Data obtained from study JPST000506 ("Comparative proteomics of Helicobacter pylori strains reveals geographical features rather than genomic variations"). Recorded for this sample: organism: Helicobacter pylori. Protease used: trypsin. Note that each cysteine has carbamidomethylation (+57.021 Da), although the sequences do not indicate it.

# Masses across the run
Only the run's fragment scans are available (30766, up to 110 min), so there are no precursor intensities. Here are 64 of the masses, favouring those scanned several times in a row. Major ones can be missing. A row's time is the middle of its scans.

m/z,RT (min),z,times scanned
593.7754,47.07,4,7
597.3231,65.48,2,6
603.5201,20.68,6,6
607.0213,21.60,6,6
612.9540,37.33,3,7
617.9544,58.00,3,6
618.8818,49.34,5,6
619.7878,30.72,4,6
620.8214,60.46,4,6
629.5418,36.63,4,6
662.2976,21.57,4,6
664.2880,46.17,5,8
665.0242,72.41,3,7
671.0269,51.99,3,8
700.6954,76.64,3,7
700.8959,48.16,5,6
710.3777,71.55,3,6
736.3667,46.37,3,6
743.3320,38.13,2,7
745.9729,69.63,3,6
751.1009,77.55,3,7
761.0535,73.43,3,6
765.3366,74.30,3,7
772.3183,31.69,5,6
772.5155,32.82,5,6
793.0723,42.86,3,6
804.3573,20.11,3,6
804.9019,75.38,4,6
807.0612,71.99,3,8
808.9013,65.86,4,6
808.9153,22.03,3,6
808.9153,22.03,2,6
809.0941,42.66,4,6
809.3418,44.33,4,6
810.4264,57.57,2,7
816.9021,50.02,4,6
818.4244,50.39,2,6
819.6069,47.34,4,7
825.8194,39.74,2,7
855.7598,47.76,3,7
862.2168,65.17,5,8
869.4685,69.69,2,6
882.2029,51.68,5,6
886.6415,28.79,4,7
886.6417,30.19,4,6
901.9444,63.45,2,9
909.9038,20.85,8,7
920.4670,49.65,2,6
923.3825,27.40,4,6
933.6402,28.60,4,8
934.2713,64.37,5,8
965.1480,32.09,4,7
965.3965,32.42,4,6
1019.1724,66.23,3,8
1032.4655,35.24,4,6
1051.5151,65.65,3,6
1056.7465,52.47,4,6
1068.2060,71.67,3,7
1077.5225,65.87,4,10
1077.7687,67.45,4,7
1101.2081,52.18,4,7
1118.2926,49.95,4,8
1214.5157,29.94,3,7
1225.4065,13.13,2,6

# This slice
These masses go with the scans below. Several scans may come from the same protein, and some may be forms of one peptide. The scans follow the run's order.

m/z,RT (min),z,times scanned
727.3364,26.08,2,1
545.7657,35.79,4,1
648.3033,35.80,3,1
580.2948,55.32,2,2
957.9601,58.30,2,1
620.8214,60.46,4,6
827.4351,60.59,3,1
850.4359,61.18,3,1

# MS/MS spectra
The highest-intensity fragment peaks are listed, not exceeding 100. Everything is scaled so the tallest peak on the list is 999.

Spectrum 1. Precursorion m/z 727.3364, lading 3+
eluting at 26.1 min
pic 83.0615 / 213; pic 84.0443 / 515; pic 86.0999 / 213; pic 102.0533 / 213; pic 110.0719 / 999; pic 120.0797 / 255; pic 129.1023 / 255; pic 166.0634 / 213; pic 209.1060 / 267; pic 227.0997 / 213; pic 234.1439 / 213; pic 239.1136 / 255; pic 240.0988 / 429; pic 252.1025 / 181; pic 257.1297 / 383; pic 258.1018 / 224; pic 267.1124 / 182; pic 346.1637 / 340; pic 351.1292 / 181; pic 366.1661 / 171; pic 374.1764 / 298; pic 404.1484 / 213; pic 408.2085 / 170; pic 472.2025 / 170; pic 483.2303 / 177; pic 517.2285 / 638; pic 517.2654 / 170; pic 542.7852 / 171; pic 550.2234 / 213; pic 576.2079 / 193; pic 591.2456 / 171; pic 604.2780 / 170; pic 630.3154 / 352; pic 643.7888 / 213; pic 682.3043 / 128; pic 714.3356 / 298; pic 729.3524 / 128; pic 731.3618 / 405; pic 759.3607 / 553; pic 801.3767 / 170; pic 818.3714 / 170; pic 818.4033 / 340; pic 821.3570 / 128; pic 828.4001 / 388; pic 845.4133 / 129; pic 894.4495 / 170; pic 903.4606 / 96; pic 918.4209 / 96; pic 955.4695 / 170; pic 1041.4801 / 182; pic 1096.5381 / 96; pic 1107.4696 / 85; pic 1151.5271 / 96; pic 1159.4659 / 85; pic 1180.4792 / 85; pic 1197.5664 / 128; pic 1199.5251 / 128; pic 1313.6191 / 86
ID: RSSGELESHTDSPEFISSSK
Confidence: 0.90
Source protein: Sodium:calcium antiporter (HGK51_00605, A0ABD7CBC3)
Explained peaks:
84.0443,immonium E-H2O
102.0533,immonium E
110.0719,immonium H
120.0797,immonium F
129.1023,y1-H2O
234.1439,y2
408.2085,y4
483.2303,b9-H2O 2+
517.2285,b5
591.2456,b11-H2O 2+
630.3154,b6
643.7888,b12 2+
731.3618,a7
759.3607,b7
821.3570,b15-H2O 2+
828.4001,b8-H2O
894.4495,y8
1096.5381,y10
1197.5664,y11
1199.5251,b11

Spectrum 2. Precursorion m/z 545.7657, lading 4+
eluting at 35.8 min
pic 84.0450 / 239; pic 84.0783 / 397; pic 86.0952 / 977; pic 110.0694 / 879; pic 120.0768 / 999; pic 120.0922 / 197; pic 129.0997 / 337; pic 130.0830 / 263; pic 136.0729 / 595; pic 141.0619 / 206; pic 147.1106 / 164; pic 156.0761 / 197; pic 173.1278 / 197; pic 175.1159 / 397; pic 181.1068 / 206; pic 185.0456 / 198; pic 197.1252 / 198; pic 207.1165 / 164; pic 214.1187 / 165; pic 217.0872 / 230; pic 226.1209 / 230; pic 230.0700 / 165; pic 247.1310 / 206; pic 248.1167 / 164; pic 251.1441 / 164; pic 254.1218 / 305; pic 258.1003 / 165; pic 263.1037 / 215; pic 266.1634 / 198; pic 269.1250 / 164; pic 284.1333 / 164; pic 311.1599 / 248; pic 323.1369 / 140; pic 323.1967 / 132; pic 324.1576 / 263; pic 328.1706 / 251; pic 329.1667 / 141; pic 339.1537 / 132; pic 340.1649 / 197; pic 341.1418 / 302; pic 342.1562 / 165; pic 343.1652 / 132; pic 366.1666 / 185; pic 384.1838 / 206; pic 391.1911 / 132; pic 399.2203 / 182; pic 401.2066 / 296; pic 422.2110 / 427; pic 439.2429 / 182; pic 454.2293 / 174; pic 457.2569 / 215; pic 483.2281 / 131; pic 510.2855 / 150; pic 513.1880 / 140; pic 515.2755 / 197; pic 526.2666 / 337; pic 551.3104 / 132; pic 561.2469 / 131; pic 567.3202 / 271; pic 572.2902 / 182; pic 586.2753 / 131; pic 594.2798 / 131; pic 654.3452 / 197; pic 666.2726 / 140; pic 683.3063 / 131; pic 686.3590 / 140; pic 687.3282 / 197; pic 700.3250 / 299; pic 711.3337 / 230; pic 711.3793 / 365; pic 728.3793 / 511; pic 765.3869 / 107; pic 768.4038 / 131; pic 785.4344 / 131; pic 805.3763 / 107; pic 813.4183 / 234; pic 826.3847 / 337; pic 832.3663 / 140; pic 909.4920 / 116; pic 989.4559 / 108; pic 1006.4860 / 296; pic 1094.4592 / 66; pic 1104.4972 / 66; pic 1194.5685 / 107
ID: NDKVENIVFDYN(deam)GRNPER
Confidence: 0.90
Alternatives: NDKVENIVFDYNGRN(deam)PER, probability 0.05
Too few site-determining ions to place the modification firmly.
Source protein: DUF1882 domain-containing protein (DB721_00815, A0A1A9H603)
Explained peaks for the first candidate:
84.0450,immonium E-H2O
84.0783,immonium K-NH3
86.0952,immonium L/I
136.0729,immonium Y
175.1159,y1
230.0700,b2
328.1706,int. GRN
340.1649,b3-H2O
341.1418,b3-NH3
342.1562,b6-NH3 2+
343.1652,int. VEN
384.1838,y3-NH3
401.2066,y3
422.2110,y7 2+
439.2429,b4-H2O
457.2569,b4
515.2755,y4
561.2469,y9 2+
586.2753,b5
654.3452,y5-NH3
683.3063,b6-NH3
700.3250,b6
711.3337,y6-NH3
728.3793,y6
813.4183,b7
826.3847,y7-NH3
989.4559,y8-NH3
1006.4860,y8
1104.4972,y9-NH3

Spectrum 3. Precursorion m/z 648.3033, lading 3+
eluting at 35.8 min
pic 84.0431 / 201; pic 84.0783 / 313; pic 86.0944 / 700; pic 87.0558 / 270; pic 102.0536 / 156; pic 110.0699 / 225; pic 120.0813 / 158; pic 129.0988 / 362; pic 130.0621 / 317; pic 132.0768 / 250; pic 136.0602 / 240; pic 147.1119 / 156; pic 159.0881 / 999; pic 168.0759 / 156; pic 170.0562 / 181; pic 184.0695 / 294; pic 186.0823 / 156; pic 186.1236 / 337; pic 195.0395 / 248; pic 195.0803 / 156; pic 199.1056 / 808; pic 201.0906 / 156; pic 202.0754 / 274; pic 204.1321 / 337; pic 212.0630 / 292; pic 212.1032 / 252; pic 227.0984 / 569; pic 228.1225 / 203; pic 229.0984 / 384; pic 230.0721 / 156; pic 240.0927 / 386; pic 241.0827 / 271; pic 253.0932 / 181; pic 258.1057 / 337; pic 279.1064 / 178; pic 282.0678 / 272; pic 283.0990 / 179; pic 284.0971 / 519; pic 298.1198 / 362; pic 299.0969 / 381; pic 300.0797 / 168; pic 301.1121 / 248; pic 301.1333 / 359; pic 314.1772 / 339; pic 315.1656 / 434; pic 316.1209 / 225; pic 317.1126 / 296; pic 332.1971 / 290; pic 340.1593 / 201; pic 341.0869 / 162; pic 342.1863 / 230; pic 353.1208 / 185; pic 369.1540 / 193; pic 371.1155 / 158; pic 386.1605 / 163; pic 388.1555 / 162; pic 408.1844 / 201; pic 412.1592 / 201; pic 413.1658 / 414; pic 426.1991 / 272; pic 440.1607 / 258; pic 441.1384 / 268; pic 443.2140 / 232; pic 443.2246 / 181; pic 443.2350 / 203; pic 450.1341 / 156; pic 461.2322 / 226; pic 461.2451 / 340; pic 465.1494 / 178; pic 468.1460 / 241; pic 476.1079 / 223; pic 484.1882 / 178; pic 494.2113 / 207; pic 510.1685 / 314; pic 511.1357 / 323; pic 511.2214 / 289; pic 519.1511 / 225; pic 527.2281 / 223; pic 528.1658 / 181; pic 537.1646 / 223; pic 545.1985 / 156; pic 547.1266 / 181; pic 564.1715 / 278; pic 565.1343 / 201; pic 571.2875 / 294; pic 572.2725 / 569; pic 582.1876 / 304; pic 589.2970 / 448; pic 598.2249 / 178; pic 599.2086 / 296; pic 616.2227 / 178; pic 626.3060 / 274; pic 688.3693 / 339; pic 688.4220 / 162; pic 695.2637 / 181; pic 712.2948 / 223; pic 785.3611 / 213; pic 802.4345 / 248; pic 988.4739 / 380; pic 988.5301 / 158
ID: NNSNDALPEWNVQEQGK
Confidence: 0.99
Source protein: GIY-YIG nuclease family protein (EC547_07870, A0AB37UY34)
Explained peaks:
84.0431,immonium E-H2O
84.0783,immonium K-NH3
86.0944,immonium L/I
87.0558,a1
102.0536,immonium E
129.0988,y1-H2O
147.1119,y1
186.1236,y2-H2O
201.0906,a2
204.1321,y2
212.0630,b2-NH3
229.0984,b2
298.1198,b3-H2O
299.0969,b3-NH3
301.1121,int. NDA
314.1772,y3-H2O
315.1656,y3-NH3
316.1209,b3
317.1126,int. SND
332.1971,y3
386.1605,int. QEQ
412.1592,b4-H2O
443.2246,y4-H2O
461.2322,y4
527.2281,int. PEWN
528.1658,b5-NH3
545.1985,b5
571.2875,y5-H2O
572.2725,y5-NH3
589.2970,y5
598.2249,b6-H2O
599.2086,b6-NH3
616.2227,b6
688.3693,y6
712.2948,b7-NH3
785.3611,y7-NH3
802.4345,y7
988.4739,y8

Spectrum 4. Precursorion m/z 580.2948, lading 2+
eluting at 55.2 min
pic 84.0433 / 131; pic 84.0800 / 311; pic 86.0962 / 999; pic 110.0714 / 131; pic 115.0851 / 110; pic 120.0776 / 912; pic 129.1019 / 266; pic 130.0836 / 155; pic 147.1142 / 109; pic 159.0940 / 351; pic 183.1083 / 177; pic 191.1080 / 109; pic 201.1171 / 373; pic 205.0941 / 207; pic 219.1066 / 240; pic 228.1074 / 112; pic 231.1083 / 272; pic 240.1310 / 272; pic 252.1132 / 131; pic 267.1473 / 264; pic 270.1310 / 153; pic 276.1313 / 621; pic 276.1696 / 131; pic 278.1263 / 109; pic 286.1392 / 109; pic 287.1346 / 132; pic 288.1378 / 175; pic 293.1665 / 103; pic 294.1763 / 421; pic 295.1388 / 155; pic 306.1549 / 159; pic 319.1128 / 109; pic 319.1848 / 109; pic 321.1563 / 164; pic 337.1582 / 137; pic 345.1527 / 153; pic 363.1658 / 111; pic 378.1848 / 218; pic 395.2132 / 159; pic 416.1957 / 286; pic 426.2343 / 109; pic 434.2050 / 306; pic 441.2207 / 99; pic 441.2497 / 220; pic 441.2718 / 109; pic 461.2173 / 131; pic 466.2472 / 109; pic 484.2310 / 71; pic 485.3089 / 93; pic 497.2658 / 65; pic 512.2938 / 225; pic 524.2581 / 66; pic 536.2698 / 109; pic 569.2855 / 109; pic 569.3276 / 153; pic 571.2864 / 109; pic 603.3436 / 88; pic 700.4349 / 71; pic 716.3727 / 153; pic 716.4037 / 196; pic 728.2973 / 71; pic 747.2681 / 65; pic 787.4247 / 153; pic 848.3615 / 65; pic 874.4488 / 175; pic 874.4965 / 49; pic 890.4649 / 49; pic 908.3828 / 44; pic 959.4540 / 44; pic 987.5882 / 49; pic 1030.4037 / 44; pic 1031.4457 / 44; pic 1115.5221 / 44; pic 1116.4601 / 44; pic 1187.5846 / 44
ID: GDLSAFGAFFK
Confidence: 0.99
Source protein: Sodium:calcium antiporter (HGK51_00605, A0ABD7CBC3)
Explained peaks:
84.0800,immonium K-NH3
86.0962,immonium L/I
129.1019,y1-H2O
130.0836,y1-NH3
147.1142,y1
276.1313,int. AFG
276.1696,y2-H2O
286.1392,b3
294.1763,y2
363.1658,int. SAFG
441.2497,y3
512.2938,y4
569.3276,y5
571.2864,p-H2O 2+
716.3727,y6
787.4247,y7
848.3615,b9-H2O
874.4488,y8

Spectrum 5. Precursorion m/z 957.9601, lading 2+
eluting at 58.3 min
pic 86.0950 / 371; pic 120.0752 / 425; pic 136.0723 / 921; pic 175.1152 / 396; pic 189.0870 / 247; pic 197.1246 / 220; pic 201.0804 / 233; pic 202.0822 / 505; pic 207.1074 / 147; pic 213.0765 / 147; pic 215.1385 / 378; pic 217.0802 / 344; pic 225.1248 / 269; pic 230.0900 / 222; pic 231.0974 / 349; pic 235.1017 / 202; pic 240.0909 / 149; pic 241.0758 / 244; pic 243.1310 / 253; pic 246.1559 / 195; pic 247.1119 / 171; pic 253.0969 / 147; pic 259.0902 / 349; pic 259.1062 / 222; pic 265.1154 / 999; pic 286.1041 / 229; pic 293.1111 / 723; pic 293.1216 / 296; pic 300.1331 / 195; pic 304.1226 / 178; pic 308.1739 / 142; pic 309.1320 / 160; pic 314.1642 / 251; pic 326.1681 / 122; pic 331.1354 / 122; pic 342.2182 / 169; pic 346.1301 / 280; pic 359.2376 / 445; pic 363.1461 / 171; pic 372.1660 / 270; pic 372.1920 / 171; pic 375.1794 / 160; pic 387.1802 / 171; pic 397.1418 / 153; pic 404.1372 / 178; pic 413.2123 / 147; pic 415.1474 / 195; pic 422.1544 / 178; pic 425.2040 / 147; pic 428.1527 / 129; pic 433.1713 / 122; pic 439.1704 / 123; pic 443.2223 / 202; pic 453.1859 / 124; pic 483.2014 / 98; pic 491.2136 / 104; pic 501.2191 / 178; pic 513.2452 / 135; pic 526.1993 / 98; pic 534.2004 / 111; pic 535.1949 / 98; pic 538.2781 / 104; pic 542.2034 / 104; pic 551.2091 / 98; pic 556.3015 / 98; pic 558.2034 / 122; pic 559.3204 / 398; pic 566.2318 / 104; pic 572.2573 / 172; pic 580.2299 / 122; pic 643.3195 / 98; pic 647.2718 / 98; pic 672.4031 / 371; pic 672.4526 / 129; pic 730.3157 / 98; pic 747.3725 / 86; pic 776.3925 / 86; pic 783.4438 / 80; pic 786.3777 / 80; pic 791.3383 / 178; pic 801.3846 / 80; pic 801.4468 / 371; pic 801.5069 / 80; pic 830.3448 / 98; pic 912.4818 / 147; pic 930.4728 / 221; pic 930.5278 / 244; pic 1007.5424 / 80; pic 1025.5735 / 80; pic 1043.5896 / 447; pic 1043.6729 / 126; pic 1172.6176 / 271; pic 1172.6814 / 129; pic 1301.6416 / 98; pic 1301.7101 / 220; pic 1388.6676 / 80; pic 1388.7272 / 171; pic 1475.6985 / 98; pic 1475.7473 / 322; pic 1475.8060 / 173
ID: YEFSSEELEEIAEIAR
Confidence: 0.99
Source protein: Oxygen-insensitive NADPH nitroreductase (rdxA, A0A6S6PDE9)
Explained peaks:
86.0950,immonium L/I
136.0723,a1
175.1152,y1
246.1559,y2
265.1154,a2
293.1111,b2
314.1642,int. EIA
342.2182,y3-NH3
359.2376,y3
422.1544,b3-H2O
501.2191,int. EELE
559.3204,y5
672.4031,y6
783.4438,y7-H2O
801.4468,y7
912.4818,y8-H2O
930.4728,y8
1025.5735,y9-H2O
1043.5896,y9
1172.6176,y10
1301.6416,y11
1388.6676,y12
1475.6985,y13

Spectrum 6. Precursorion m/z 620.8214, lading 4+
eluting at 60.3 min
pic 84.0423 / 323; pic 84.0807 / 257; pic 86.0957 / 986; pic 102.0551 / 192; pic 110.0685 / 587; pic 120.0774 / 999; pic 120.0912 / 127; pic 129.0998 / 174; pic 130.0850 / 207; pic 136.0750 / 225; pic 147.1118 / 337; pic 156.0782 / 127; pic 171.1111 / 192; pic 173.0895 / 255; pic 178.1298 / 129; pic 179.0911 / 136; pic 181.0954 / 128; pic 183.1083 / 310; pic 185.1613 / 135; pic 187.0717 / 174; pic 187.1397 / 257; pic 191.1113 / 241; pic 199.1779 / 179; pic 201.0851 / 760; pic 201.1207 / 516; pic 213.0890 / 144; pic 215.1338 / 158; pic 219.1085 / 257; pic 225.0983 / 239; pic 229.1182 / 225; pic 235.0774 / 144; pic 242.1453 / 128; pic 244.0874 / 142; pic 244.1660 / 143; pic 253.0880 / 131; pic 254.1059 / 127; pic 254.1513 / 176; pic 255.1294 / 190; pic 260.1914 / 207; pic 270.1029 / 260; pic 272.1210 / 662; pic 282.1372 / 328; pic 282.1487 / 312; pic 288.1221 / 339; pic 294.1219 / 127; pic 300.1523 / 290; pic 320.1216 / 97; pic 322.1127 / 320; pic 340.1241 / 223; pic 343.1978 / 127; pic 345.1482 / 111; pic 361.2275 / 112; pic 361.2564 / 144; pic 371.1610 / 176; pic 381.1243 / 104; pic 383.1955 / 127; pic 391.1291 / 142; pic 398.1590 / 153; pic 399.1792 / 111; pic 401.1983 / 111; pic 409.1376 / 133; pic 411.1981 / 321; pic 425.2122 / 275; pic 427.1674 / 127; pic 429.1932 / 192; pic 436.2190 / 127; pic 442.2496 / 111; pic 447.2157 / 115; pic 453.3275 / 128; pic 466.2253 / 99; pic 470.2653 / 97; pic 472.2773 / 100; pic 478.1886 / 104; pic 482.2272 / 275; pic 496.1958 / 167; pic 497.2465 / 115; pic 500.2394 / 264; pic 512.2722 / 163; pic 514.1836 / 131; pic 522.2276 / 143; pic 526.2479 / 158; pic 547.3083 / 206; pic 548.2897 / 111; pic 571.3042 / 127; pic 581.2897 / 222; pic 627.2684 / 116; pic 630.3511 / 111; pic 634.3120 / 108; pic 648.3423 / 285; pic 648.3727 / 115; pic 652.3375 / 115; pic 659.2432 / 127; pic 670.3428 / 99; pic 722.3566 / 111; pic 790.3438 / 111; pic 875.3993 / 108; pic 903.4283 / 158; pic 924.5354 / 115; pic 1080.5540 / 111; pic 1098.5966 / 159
ID: EVAEAVAFLLSDHSSYITGETLK
Confidence: 0.99
Source protein: 3-oxoacyl-[acyl-carrier-protein] reductase (A0A2Z2P3V0)
Explained peaks:
84.0423,immonium E-H2O
84.0807,immonium K-NH3
86.0957,immonium L/I
102.0551,a1
110.0685,immonium H
129.0998,y1-H2O
130.0850,y1-NH3
136.0750,immonium Y
147.1118,y1
201.1207,a2
229.1182,b2
242.1453,int. AVA
260.1914,y2
272.1210,int. AEA
282.1487,b3-H2O
288.1221,int. TGE
300.1523,b3
322.1127,int. SDH-H2O
340.1241,int. SDH
361.2564,y3
401.1983,a4
411.1981,b4-H2O
429.1932,b4
472.2773,y4-H2O
482.2272,b5-H2O
497.2465,y9-H2O 2+
500.2394,b5
547.3083,y5
581.2897,b6-H2O
630.3511,y6-H2O
648.3423,y6
652.3375,b7-H2O
670.3428,b7
924.5354,y8
1080.5540,y10-H2O
1098.5966,y10

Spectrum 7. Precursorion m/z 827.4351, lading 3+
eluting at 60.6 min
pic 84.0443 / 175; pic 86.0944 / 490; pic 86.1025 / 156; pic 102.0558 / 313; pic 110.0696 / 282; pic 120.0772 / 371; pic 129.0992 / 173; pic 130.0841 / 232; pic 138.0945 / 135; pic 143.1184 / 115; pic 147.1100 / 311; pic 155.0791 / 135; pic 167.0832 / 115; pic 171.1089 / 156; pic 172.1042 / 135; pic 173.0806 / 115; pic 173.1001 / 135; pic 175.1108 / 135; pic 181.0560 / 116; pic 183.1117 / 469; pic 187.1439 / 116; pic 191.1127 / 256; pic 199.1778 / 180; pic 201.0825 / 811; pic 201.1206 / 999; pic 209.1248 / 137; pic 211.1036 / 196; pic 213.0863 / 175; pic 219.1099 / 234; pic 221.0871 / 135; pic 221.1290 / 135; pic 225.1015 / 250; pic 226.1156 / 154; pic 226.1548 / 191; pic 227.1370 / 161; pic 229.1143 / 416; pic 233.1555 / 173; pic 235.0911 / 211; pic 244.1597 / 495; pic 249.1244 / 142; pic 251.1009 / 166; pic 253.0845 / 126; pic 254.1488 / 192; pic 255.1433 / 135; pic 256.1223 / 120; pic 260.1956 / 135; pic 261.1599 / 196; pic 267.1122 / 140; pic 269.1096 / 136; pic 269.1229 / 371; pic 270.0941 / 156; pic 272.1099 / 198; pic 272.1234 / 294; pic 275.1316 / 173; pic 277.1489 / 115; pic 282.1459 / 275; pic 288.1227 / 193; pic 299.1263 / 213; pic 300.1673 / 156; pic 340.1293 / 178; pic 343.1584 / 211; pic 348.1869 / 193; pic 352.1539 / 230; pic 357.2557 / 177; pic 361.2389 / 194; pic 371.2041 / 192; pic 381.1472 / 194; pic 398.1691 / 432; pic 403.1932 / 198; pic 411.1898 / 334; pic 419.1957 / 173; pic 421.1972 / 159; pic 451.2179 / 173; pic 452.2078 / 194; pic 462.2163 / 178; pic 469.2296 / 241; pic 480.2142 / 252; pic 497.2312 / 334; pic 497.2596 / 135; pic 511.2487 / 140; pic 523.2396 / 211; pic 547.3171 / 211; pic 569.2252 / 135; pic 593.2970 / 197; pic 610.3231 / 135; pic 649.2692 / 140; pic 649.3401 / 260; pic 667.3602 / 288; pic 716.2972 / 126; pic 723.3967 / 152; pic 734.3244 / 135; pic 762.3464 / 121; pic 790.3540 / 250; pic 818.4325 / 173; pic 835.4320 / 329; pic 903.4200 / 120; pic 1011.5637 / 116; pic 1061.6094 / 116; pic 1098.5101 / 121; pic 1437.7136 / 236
Same neutral mass as scan 6, at another charge and at about the same time. Recurring here: that scan's b2, y1, y2 and y5.
ID: EVAEAVAFLLSDHSSYITGETLK
Confidence: 0.90
Source protein: 3-oxoacyl-[acyl-carrier-protein] reductase (A0A2Z2P3V0)
Explained peaks:
84.0443,immonium E-H2O
86.0944,immonium L/I
102.0558,a1
110.0696,immonium H
130.0841,y1-NH3
147.1100,y1
201.1206,a2
211.1036,b2-H2O
229.1143,b2
260.1956,y2
272.1234,int. AEA
282.1459,b3-H2O
288.1227,int. TGE
300.1673,b3
340.1293,int. SDH
361.2389,y3
411.1898,b4-H2O
451.2179,int. SSYI
497.2596,y9-H2O 2+
547.3171,y5
1011.5637,y9
1437.7136,y13

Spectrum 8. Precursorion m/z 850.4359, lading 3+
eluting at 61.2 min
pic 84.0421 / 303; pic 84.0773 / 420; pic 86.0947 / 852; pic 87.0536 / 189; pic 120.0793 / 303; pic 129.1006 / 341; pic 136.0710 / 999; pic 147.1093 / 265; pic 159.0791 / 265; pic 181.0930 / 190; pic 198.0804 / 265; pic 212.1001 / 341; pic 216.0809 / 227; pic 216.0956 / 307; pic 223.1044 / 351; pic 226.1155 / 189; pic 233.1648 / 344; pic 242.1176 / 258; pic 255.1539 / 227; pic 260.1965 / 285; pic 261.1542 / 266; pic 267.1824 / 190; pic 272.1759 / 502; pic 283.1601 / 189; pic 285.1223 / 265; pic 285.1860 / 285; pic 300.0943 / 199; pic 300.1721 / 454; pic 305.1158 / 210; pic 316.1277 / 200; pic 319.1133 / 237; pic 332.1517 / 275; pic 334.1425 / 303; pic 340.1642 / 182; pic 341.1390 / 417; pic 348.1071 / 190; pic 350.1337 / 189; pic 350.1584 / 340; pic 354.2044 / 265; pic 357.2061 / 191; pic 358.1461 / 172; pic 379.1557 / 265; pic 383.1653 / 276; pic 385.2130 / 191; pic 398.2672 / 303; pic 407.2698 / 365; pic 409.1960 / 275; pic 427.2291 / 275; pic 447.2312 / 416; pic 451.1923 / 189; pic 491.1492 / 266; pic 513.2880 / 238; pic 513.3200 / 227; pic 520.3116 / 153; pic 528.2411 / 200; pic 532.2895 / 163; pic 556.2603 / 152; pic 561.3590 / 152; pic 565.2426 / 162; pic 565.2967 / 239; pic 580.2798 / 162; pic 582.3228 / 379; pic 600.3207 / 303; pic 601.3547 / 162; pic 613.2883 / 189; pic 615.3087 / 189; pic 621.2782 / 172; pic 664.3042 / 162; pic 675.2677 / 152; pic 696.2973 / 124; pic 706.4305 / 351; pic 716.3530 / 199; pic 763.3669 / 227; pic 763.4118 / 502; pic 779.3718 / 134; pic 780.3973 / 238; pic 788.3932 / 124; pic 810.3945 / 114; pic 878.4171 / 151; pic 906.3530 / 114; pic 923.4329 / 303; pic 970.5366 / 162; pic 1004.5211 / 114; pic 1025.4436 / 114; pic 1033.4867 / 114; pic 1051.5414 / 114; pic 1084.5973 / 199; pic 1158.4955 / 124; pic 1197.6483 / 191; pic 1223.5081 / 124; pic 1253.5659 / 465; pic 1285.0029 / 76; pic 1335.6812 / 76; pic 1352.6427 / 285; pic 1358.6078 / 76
ID: KGVIDSYCQSDVLNTYWLFLK
Confidence: 0.99
Source protein: a variant or close relative of 3'-5' exonuclease (HGK51_03360, A0ABD7CCB3)
Explained peaks:
84.0421,immonium Q-NH3
86.0947,immonium L/I
87.0536,immonium N
120.0793,immonium F
129.1006,y1-H2O
147.1093,y1
260.1965,y2
267.1824,b3-H2O
285.1860,b3
379.1557,int. NTY
385.2130,int. GVID
398.2672,b4
407.2698,y3
447.2312,int. WLF
451.1923,int. TYW
491.1492,int. CQSD
513.2880,b5
565.2426,int. NTYW
582.3228,b6-H2O
600.3207,b6
706.4305,y5
763.4118,b7
923.4329,b8
970.5366,y7
1033.4867,b9-H2O
1084.5973,y8
1197.6483,y9
1253.5659,b11
1352.6427,b12

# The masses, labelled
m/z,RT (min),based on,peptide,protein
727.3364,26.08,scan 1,RSSGELESHTDSPEFISSSK,Sodium:calcium antiporter (A0ABD7CBC3)
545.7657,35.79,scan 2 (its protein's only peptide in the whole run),NDKVENIVFDYN(deam)GRNPER (site uncertain),DUF1882 domain-containing protein (A0A1A9H603) (rests on one peptide)
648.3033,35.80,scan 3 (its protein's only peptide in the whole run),NNSNDALPEWNVQEQGK,GIY-YIG nuclease family protein (A0AB37UY34) (rests on one peptide)
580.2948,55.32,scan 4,GDLSAFGAFFK,Sodium:calcium antiporter (A0ABD7CBC3)
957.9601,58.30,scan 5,YEFSSEELEEIAEIAR,rdxA
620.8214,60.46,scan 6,EVAEAVAFLLSDHSSYITGETLK,3-oxoacyl-[acyl-carrier-protein] reductase (A0A2Z2P3V0)
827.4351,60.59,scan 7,EVAEAVAFLLSDHSSYITGETLK,3-oxoacyl-[acyl-carrier-protein] reductase (A0A2Z2P3V0)
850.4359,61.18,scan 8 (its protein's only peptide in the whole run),KGVIDSYCQSDVLNTYWLFLK,a variant or close relative of 3'-5' exonuclease (A0ABD7CCB3) (rests on one peptide)

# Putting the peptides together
- Scans 1 and 4: 2 peptides of Sodium:calcium antiporter (HGK51_00605, A0ABD7CBC3). These scans cover residues 75-85 and 198-217 of its 289 residues.